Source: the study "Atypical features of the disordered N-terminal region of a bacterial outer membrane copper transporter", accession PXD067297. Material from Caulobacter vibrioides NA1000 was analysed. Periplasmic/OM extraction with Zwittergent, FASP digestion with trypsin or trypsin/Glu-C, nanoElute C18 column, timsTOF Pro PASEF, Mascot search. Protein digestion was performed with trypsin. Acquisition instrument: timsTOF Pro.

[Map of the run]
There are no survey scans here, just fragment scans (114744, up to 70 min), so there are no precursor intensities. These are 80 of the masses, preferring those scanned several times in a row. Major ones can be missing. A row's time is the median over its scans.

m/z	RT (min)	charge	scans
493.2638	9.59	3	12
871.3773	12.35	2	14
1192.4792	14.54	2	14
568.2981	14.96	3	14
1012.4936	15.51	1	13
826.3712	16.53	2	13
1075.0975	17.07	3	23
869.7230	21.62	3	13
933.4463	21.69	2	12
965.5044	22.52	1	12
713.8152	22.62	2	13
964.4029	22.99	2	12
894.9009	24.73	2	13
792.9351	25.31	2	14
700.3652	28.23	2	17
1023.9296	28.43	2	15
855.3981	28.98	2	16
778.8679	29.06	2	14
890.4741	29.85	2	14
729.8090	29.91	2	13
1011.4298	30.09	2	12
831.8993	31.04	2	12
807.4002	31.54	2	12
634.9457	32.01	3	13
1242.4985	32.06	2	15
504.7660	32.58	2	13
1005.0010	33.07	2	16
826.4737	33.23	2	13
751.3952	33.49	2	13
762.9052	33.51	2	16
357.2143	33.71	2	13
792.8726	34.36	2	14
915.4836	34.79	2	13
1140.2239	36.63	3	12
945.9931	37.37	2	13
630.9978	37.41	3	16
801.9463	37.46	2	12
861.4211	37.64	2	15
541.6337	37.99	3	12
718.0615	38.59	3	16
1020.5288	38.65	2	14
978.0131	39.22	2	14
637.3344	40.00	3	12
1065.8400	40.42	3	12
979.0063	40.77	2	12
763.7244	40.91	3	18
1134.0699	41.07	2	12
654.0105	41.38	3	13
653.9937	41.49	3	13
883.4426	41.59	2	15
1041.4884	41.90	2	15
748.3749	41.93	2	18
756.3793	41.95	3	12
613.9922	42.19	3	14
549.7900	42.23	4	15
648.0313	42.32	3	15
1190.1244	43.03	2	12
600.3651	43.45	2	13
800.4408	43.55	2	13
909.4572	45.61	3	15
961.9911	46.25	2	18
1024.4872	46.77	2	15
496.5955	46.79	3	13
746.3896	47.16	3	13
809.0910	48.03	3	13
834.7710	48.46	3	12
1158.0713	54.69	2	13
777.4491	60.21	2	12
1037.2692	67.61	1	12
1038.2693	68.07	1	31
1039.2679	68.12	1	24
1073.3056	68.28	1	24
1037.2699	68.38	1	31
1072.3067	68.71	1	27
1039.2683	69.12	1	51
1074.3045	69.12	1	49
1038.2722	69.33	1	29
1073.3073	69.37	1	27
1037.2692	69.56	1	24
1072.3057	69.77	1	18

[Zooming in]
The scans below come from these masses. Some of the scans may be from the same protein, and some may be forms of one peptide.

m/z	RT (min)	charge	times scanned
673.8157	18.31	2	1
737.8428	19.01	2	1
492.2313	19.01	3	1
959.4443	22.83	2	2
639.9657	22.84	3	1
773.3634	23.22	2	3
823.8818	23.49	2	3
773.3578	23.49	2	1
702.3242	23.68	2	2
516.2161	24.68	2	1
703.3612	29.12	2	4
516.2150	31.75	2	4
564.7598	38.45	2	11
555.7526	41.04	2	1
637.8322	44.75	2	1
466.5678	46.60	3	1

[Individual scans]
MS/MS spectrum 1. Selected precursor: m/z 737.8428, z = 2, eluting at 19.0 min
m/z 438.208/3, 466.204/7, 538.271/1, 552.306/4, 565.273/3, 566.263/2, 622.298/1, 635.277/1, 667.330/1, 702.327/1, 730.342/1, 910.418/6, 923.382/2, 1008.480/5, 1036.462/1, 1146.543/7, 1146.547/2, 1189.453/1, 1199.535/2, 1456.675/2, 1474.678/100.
Ion assignments:
ion	m/z
a_5	438.208
b_5	466.204
y_4	552.306
b_6	565.273
b_7	622.298
y_5	667.330
y_13^2+	702.327
y_8	910.418
b_10	923.382
a_11	1008.480
b_11	1036.462
y_10	1146.543
b_12	1199.535
precursor	1474.678
Peptide: AGAEHVGADDLYEK - 0.99
Source protein: Large ribosomal subunit protein uL1 (rplA, B8H0P3)

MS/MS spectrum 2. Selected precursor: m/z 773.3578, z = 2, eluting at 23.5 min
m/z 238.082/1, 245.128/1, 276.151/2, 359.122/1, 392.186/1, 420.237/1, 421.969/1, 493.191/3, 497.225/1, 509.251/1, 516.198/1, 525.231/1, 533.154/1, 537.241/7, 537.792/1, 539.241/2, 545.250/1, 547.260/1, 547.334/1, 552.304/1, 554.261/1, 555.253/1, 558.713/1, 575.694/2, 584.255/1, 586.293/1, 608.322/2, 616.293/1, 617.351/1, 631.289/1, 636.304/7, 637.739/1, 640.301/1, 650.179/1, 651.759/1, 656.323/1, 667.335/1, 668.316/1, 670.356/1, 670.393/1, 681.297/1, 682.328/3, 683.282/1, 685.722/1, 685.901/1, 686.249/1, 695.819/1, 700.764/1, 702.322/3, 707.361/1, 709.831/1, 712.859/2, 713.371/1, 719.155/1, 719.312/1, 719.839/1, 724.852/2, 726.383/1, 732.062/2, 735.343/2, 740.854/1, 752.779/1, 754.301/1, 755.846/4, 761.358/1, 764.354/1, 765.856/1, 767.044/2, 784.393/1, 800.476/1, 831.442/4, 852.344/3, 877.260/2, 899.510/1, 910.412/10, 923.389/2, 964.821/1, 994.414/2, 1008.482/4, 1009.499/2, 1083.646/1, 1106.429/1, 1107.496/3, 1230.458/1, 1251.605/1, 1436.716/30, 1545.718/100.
Relative to scan 1, the neutral mass is about 71.03 Da heavier. Recurring here: scan 1's y_4, y_5, y_8 and y_13^2+. Moved by the same mass: scan 1's b_5 to 537.241 (b_6 here), b_6 to 636.304 (b_7 here), b_10 to 994.414 (b_11 here), b_11 to 1107.496 (b_12 here).
Ion assignments:
ion	m/z
y_2	276.151
b_6	537.241
b_12-H2O^2+	545.250
y_4	552.304
b_12^2+	554.261
b_7	636.304
y_5	667.335
y_13^2+	702.322
b_9	764.354
y_8	910.412
b_11	994.414
y_9	1009.499
b_12	1107.496
precursor	1545.718
Peptide: AAGAEHVGADDLYEK - 0.99
Source protein: Large ribosomal subunit protein uL1 (rplA, B8H0P3)

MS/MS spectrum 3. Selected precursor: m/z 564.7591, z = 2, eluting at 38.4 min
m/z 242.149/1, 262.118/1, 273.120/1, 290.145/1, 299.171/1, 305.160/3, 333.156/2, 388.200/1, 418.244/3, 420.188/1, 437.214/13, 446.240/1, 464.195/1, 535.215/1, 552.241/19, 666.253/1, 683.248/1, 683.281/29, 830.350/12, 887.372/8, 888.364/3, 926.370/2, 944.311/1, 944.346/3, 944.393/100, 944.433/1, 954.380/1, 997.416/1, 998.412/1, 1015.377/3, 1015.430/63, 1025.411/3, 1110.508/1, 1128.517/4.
Ion assignments:
ion	m/z
b_3	242.149
int. GGF	262.118
y_2-NH3	273.120
y_2	290.145
b_4	299.171
int. AGGF	333.156
a_5	418.244
y_3-NH3	420.188
y_3	437.214
b_5	446.240
y_4-NH3	535.215
y_4	552.241
y_5-NH3	666.253
y_5	683.281
y_6	830.350
y_7	887.372
y_8	944.393
y_9-H2O	997.416
y_9-NH3	998.412
y_9	1015.430
precursor	1128.517
Peptide: IAGGFMDFDR - 0.99
Source protein: Large ribosomal subunit protein uL1 (rplA, B8H0P3)

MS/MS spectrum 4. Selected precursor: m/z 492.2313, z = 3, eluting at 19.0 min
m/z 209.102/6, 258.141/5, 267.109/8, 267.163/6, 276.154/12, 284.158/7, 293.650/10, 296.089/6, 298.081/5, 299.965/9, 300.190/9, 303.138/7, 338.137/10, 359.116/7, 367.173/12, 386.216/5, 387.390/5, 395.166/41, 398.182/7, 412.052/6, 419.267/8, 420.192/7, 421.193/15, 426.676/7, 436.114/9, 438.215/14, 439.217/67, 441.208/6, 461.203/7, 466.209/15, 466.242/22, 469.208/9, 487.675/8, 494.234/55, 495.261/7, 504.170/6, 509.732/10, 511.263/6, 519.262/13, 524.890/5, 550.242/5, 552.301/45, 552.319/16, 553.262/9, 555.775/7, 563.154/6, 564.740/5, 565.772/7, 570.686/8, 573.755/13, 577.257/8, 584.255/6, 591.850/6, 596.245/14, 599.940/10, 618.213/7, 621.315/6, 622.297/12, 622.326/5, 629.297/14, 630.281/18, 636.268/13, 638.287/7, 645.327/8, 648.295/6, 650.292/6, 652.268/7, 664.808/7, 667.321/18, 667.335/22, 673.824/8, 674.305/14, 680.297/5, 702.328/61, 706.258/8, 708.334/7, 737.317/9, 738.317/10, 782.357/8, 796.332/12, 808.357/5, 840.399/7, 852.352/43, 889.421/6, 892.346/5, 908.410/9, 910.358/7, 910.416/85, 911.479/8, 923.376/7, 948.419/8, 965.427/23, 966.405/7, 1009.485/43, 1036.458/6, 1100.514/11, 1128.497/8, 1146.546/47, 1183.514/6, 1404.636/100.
Same neutral mass as scan 1, in a different charge state and at about the same time. The peaks in common include scan 1's b_7, b_10, b_11, y_4, y_5, y_8, y_10 and y_13^2+.
Ion assignments:
ion	m/z
y_2-H2O	258.141
y_2	276.154
int. GAEH	395.166
y_3	439.217
b_5	466.209
b_11-H2O^2+	509.732
y_4	552.301
b_7	622.297
y_11-H2O^2+	629.297
y_11^2+	638.287
y_5-NH3	650.292
y_12-H2O^2+	664.808
y_5	667.335
y_12^2+	673.824
y_13^2+	702.328
y_6	782.357
b_9	808.357
y_8	910.416
b_10	923.376
y_9	1009.485
b_11	1036.458
y_10	1146.546
Peptide: AGAEHVGADDLYEK - 0.99
Source protein: Large ribosomal subunit protein uL1 (rplA, B8H0P3)

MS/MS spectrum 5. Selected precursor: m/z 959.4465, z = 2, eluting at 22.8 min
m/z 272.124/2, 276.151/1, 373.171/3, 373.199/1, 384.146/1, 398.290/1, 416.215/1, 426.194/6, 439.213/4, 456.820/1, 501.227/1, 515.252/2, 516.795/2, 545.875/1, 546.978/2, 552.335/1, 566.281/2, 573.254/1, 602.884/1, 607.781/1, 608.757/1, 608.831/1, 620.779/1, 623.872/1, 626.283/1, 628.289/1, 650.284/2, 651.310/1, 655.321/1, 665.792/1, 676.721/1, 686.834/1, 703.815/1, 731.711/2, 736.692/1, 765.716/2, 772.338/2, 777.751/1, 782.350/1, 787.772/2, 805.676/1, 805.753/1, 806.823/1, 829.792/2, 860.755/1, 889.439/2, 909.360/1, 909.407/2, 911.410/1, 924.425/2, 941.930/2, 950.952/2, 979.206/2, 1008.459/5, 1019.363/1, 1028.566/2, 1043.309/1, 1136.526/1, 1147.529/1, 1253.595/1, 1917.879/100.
Against scan 2, the neutral mass is about 372.18 Da heavier. Recurring here: that scan's y_2. Shifted by that mass: that scan's b_6 to 909.407 (b_10 here), b_7 to 1008.459 (b_11 here), b_9 to 1136.526 (b_13 here).
Ion assignments:
ion	m/z
b_3	272.124
y_2	276.151
b_4	373.171
b_5-H2O	426.194
y_3	439.213
b_6	515.252
b_14^2+	626.283
b_9	772.338
y_6	782.350
b_10	909.407
b_11	1008.459
b_13	1136.526
precursor	1917.879
Peptide: AEATAAGAEHVGADDLYEK - 0.90
Source protein: Large ribosomal subunit protein uL1 (rplA, B8H0P3)

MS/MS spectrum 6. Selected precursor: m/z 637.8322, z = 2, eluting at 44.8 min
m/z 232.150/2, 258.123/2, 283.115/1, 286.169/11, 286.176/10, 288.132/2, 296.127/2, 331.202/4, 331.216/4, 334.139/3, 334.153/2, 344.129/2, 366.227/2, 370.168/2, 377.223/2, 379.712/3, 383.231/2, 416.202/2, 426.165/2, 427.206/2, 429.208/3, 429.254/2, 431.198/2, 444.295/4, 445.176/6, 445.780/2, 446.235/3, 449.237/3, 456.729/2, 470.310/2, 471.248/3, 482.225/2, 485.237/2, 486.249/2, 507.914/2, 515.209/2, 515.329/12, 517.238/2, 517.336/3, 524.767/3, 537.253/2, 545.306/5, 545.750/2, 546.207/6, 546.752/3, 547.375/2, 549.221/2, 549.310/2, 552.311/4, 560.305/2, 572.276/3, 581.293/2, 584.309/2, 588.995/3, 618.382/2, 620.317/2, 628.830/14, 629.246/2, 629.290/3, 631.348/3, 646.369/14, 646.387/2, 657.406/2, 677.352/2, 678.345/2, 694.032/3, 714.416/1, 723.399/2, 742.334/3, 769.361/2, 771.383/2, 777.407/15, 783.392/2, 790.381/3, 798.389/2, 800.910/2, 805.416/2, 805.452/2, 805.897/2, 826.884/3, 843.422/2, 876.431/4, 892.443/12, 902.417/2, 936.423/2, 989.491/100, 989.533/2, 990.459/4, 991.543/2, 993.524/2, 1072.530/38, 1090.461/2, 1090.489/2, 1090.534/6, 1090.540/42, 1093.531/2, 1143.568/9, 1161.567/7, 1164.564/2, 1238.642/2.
Ion assignments:
ion	m/z
b_3	286.176
int. PDM	344.129
b_4	383.231
y_4	444.295
int. TPDM	445.176
y_9-H2O^2+	486.249
y_5	515.329
y_10-NH3^2+	537.253
int. PDMMA	546.207
y_11-H2O^2+	572.276
y_11^2+	581.293
precursor-H2O^2+	628.830
b_6	629.290
y_6	646.369
b_7-H2O	742.334
y_7	777.407
y_8	892.443
y_9	989.491
y_10-H2O	1072.530
y_10	1090.540
y_11-H2O	1143.568
y_11	1161.567
Peptide: IATPDMMALVGR - 0.99
Source protein: Large ribosomal subunit protein uL1 (rplA, B8H0P3)

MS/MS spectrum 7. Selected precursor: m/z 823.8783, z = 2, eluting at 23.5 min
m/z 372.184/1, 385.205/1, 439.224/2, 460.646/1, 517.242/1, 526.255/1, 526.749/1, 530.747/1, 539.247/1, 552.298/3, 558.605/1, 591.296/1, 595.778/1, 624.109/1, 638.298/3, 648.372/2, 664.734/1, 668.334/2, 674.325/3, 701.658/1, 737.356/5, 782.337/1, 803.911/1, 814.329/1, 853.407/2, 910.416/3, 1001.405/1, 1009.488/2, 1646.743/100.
Relative to scan 2, the neutral mass is about 101.04 Da heavier. Shared peaks include scan 2's y_4, y_8 and y_9. Moved by the same mass: that scan's b_7 to 737.356 (b_8 here).
Ion assignments:
ion	m/z
b_5	372.184
y_3	439.224
y_4	552.298
b_13-H2O^2+	595.778
b_7	638.298
b_8	737.356
y_7	853.407
y_8	910.416
y_9	1009.488
Peptide: TAAGAEHVGADDLYEK - 0.85
Source protein: Large ribosomal subunit protein uL1 (rplA, B8H0P3)

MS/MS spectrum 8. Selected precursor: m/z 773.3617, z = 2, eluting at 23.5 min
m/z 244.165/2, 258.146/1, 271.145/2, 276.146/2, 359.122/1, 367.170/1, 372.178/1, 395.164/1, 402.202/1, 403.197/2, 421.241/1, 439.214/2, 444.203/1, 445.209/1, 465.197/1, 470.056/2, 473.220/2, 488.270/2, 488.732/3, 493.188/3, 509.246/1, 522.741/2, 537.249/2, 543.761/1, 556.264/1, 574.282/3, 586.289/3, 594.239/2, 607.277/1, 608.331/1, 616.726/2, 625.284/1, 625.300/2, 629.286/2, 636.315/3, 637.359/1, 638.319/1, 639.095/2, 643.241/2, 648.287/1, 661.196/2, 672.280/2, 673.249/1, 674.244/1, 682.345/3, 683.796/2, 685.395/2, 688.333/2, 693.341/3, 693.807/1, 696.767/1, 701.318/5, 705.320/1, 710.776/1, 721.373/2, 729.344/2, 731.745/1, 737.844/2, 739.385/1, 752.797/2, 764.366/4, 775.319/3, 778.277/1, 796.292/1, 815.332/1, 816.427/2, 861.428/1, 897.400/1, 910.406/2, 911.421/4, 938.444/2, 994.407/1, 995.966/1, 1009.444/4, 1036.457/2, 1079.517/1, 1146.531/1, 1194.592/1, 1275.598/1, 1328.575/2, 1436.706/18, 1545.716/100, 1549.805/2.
Same precursor as scan 2 and at about the same time. Recurring here: that scan's b_6, b_7, b_9, b_11 and y_8.
Ion assignments:
ion	m/z
y_2-H2O	258.146
b_4	271.145
y_3	439.214
a_6	509.246
b_6	537.249
y_11-H2O^2+	629.286
b_7	636.315
b_8	693.341
y_13-NH3^2+	693.807
y_14-NH3^2+	729.344
y_14^2+	737.844
b_9	764.366
y_8	910.406
b_11	994.407
y_10	1146.531
y_11	1275.598
precursor	1545.716
Peptide: AAGAEHVGADDLYEK - 0.75
Source protein: Large ribosomal subunit protein uL1 (rplA, B8H0P3), if the peptide is right

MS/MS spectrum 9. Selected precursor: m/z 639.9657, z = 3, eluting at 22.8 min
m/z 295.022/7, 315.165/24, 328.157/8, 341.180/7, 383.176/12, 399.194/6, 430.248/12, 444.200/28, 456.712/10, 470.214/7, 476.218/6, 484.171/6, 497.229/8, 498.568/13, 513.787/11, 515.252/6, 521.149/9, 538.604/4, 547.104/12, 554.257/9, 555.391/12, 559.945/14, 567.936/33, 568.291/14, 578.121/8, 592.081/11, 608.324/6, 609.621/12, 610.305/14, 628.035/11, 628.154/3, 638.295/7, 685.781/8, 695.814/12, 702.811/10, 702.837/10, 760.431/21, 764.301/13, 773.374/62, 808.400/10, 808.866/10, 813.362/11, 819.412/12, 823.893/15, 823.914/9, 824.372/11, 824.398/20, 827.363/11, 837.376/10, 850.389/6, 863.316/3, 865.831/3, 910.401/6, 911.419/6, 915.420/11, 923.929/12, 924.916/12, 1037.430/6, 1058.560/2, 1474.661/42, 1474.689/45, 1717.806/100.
Against scan 4, the neutral mass is about 443.20 Da heavier. The peaks in common include that scan's y_8 and y_11^2+. Moved by the same mass, divided by the ion's charge: that scan's y_13^2+ to 923.929 (y_18^2+ here).
Ion assignments:
ion	m/z
int. ATAA	315.165
y_6-NH3^2+	383.176
b_5	444.200
b_6-H2O	497.229
b_6	515.252
b_7-H2O	554.257
y_11^2+	638.295
y_15^2+	773.374
y_16^2+	823.893
y_16^2+ isotope	824.398
y_17-H2O^2+	850.389
y_8	910.401
y_18-NH3^2+	915.420
y_18^2+	923.929
y_14	1474.689
y_17	1717.806
Peptide: AEATAAGAEHVGADDLYEK - 0.80
Source protein: Large ribosomal subunit protein uL1 (rplA, B8H0P3), if the peptide is right

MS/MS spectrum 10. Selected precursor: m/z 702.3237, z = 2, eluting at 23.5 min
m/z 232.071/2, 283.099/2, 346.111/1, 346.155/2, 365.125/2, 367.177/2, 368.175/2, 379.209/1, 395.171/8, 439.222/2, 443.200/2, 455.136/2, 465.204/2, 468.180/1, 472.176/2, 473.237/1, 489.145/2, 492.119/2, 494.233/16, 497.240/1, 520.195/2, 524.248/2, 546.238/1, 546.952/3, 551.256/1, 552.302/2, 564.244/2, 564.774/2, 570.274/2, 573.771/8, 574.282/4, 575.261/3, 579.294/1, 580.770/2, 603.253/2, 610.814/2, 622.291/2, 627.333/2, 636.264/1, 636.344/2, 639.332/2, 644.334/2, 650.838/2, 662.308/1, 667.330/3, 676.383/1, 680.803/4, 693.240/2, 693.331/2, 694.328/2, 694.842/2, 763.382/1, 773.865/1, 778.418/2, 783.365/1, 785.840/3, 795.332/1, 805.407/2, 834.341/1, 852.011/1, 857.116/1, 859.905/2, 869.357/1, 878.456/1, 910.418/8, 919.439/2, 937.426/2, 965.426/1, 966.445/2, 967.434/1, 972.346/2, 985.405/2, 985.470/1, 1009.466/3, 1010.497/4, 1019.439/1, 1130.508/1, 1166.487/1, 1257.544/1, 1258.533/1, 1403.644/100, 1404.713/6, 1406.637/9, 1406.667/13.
Relative to scan 1, this peptide measures about 71.04 Da lighter. Shared peaks include that scan's y_4, y_5 and y_8. Shifted by that mass: scan 1's b_5 to 395.171 (b_4 here), b_6 to 494.233 (b_5 here), b_7 to 551.256 (b_6 here), b_11 to 965.426 (b_10 here).
Ion assignments:
ion	m/z
b_4	395.171
y_3	439.222
b_5	494.233
b_6	551.256
y_4	552.302
y_10-H2O^2+	564.774
y_10^2+	573.771
b_7	622.291
y_5	667.330
precursor-H2O^2+	693.331
b_9-H2O	834.341
y_8	910.418
b_10	965.426
y_9	1009.466
b_12	1257.544
precursor	1403.644
Peptide: GAEHVGADDLYEK - 0.99
Source protein: Large ribosomal subunit protein uL1 (rplA, B8H0P3)

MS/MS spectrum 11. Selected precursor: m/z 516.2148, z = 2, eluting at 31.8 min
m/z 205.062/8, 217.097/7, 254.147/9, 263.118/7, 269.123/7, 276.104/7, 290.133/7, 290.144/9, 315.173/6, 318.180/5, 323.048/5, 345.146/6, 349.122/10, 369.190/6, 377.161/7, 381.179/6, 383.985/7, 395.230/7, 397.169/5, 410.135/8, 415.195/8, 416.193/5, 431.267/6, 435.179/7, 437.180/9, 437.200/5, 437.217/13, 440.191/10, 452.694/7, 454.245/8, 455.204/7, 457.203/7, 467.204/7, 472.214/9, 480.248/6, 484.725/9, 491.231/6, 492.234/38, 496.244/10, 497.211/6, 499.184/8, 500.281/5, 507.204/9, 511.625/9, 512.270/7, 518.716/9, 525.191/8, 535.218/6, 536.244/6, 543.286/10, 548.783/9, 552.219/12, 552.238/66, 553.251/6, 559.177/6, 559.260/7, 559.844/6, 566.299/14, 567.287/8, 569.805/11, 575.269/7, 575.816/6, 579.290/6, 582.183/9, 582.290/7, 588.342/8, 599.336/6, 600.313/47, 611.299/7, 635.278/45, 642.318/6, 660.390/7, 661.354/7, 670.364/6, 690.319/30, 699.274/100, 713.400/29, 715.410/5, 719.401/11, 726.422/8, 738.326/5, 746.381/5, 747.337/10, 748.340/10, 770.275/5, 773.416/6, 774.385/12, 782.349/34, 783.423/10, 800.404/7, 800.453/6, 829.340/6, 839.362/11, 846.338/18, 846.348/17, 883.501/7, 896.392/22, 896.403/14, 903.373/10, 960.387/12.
Against scan 3, the neutral mass is about 97.09 Da lighter. Recurring here: that scan's y_2, y_3 and y_4.
Ion assignments:
ion	m/z
y_2	290.144
int. FM[Oxidation]D	410.135
b_5-CH4SO	416.193
y_3	437.217
precursor-H2O^2+	507.204
y_4-NH3	535.218
y_4	552.238
y_5-CH4SO	635.278
y_5	699.274
y_6-CH4SO	782.349
y_7-CH4SO	839.362
y_6	846.348
y_8-CH4SO	896.392
y_7	903.373
y_8	960.387
Peptide: AGGFM[Oxidation]DFDR - 0.99
Source protein: Large ribosomal subunit protein uL1 (rplA, B8H0P3)

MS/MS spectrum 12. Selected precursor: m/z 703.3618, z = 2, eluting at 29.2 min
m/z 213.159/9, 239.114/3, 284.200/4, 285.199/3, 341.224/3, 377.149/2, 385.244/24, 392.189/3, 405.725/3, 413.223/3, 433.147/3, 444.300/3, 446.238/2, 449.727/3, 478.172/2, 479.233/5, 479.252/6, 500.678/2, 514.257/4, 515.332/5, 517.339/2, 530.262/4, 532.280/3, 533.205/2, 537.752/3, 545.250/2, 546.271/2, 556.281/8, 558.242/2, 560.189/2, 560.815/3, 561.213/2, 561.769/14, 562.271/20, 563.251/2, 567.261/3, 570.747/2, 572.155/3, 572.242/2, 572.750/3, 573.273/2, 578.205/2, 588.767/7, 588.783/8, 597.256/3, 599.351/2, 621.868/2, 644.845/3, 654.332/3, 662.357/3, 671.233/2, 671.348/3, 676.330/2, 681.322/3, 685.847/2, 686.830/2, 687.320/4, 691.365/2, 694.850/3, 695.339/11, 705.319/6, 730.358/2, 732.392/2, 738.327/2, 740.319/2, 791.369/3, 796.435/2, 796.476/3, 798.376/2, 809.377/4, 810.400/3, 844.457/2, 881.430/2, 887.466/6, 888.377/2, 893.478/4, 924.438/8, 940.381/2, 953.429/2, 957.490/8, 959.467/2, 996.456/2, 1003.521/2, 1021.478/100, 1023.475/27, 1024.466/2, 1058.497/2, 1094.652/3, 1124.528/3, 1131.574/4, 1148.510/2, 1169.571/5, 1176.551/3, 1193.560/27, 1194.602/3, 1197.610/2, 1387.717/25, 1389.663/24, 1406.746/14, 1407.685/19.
Ion assignments:
ion	m/z
b_2	213.159
b_3	284.200
b_4	385.244
y_4	444.300
y_5	515.332
y_10^2+	561.769
y_10^2+ isotope	562.271
y_11-NH3^2+	588.767
y_6	662.357
precursor-NH3^2+	694.850
y_8	924.438
y_9	1021.478
y_11-NH3	1176.551
y_11	1193.560
Peptide: VIATPDM[Oxidation]M[Oxidation]ALVGR - 0.99
Source protein: Large ribosomal subunit protein uL1 (rplA, B8H0P3)

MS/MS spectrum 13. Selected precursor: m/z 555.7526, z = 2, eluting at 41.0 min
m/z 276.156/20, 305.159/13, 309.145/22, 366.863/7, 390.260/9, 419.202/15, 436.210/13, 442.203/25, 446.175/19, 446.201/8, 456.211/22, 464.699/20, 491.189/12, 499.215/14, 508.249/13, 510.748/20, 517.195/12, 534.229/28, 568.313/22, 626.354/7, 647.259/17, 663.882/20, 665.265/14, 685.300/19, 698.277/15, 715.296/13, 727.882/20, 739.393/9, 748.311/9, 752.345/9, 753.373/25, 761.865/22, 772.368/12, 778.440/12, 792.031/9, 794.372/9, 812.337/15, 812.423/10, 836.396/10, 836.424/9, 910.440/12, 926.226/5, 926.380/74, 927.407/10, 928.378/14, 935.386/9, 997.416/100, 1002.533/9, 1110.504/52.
Compared with scan 3, the neutral mass is about 18.01 Da lighter. Moved by the same mass: scan 3's y_3 to 419.202, y_4 to 534.229, y_5 to 665.265, y_6 to 812.337, y_8 to 926.380.
Ion assignments:
ion	m/z
y_3	419.202
y_9^2+	499.215
y_4	534.229
y_5-H2O	647.259
y_5	665.265
y_6	812.337
y_8	926.380
y_9	997.416
precursor	1110.504
Peptide: IAGGFMDFD[Dehydrated]R - 0.85
Source protein: Large ribosomal subunit protein uL1 (rplA, B8H0P3)

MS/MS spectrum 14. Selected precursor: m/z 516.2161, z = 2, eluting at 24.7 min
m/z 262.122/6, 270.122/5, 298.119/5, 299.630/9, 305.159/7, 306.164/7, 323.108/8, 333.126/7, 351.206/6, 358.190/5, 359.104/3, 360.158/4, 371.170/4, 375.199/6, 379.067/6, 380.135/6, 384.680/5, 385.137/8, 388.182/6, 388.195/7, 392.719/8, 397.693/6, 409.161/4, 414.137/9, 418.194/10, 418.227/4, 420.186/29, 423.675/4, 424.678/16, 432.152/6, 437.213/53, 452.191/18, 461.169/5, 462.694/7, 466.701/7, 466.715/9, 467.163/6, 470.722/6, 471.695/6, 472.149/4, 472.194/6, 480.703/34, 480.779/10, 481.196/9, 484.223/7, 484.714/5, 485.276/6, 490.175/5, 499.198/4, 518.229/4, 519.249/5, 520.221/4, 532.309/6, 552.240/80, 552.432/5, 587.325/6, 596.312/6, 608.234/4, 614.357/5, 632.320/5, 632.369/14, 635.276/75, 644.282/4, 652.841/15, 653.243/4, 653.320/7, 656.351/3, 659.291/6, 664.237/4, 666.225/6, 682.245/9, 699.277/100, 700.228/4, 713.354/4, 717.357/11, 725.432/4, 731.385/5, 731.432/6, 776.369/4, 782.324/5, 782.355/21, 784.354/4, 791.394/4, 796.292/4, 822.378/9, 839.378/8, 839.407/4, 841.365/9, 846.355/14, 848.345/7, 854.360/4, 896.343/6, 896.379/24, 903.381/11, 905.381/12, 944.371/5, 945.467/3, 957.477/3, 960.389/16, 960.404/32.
The same precursor as scan 11, but 7 min earlier. Shared peaks include scan 11's y_3, y_4, y_5, y_6, y_7 and y_8.
Ion assignments:
ion	m/z
y_3-NH3	420.186
y_6^2+	423.675
y_3	437.213
y_7^2+	452.191
int. GFM[Oxidation]D	467.163
y_8-H2O^2+	471.695
y_8-NH3^2+	472.194
y_8^2+	480.703
y_4	552.240
y_5-CH4SO	635.276
y_5-NH3	682.245
y_5	699.277
y_6	846.355
y_7	903.381
y_8	960.389
Peptide: AGGFM[Oxidation]DFDR - 0.99
Source protein: Large ribosomal subunit protein uL1 (rplA, B8H0P3)

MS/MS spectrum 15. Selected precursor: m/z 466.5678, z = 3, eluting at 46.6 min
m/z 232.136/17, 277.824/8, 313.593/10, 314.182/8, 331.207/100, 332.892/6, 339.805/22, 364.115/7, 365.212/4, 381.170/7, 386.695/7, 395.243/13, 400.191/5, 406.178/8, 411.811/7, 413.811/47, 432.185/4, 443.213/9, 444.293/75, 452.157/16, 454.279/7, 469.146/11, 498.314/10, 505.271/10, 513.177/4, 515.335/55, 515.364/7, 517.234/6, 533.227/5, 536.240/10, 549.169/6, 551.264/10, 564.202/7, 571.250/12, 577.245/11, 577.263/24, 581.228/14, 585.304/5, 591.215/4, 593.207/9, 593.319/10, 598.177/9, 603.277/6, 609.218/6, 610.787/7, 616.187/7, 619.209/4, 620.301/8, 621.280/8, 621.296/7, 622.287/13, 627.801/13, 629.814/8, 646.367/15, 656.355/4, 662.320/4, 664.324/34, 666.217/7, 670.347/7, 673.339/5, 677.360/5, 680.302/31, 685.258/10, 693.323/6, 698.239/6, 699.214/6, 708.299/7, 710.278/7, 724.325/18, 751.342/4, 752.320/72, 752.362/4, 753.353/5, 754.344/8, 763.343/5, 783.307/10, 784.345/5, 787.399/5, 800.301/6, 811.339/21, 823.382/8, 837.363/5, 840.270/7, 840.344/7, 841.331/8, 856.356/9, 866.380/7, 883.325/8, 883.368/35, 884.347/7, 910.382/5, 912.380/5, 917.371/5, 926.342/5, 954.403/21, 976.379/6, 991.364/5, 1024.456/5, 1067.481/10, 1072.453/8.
Relative to scan 6, this peptide measures about 123.03 Da heavier. Recurring here: scan 6's y_4, y_5 and y_6. Moved by the same mass: scan 6's b_6 to 752.320 (b_7 here).
Ion assignments:
ion	m/z
y_2	232.136
y_3-NH3	314.182
y_3	331.207
y_4	444.293
y_5	515.335
b_6-H2O	603.277
b_6	621.280
y_6	646.367
a_7	724.325
b_7	752.320
b_8	883.368
b_9	954.403
b_10	1067.481
Peptide: VIATPDMMALVGR with an aluminium ion in place of three protons (+23.958 Da) (unlocalised) - 0.90
Source protein: Large ribosomal subunit protein uL1 (rplA, B8H0P3)

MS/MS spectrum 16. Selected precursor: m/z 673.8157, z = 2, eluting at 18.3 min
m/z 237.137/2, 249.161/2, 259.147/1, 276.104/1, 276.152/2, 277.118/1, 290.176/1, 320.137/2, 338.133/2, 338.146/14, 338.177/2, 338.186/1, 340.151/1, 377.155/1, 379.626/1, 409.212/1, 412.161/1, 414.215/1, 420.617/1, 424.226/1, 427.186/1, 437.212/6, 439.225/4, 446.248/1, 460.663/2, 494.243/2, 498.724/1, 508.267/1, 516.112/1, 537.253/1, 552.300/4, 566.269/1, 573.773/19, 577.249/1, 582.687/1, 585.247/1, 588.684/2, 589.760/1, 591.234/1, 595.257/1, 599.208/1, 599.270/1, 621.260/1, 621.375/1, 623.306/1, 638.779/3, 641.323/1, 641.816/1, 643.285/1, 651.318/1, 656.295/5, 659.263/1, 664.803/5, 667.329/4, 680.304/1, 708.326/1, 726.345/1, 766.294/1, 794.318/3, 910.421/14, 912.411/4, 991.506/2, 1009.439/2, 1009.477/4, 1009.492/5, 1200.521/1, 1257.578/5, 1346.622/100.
Against scan 10, this peptide measures about 57.02 Da lighter. Recurring here: that scan's y_3, y_4, y_5, y_8, y_9 and y_10^2+. Shifted by that mass: that scan's b_4 to 338.146 (b_3 here), b_5 to 437.212 (b_4 here), b_6 to 494.243 (b_5 here), b_12 to 1200.521 (b_11 here).
Ion assignments:
ion	m/z
y_2	276.152
b_3-H2O	320.137
b_3	338.146
b_4	437.212
y_3	439.225
b_5	494.243
y_4	552.300
y_10^2+	573.773
precursor-H2O^2+	664.803
y_5	667.329
b_7	680.304
y_8	910.421
y_9	1009.477
b_11	1200.521
y_11-H2O	1257.578
precursor	1346.622
Peptide: AEHVGADDLYEK - 0.99
Source protein: Large ribosomal subunit protein uL1 (rplA, B8H0P3)

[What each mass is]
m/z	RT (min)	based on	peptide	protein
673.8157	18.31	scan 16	AEHVGADDLYEK	rplA
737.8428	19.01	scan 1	AGAEHVGADDLYEK	rplA
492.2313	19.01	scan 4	AGAEHVGADDLYEK	rplA
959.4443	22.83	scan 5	AEATAAGAEHVGADDLYEK	rplA
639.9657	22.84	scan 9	AEATAAGAEHVGADDLYEK (uncertain)	rplA, if the peptide is right
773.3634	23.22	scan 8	AAGAEHVGADDLYEK (uncertain)	rplA, if the peptide is right
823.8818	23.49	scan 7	TAAGAEHVGADDLYEK	rplA
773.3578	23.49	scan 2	AAGAEHVGADDLYEK	rplA
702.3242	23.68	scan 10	GAEHVGADDLYEK	rplA
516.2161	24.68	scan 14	AGGFM[Oxidation]DFDR	rplA
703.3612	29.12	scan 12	VIATPDM[Oxidation]M[Oxidation]ALVGR	rplA
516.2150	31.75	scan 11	AGGFM[Oxidation]DFDR	rplA
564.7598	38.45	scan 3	IAGGFMDFDR	rplA
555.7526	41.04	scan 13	IAGGFMDFD[Dehydrated]R	rplA
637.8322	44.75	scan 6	IATPDMMALVGR	rplA
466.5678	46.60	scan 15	VIATPDMMALVGR with an aluminium ion in place of three protons (+23.958 Da); the site is not settled	rplA

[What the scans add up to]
- Scans 1, 2, 3, 4, 5, 6, 7, 10, 11, 12, 13, 14, 15 and 16: 10 peptides of Large ribosomal subunit protein uL1 (rplA, B8H0P3). These scans cover residues 83-124 of its 229 residues. Scans 8 and 9 may belong here too.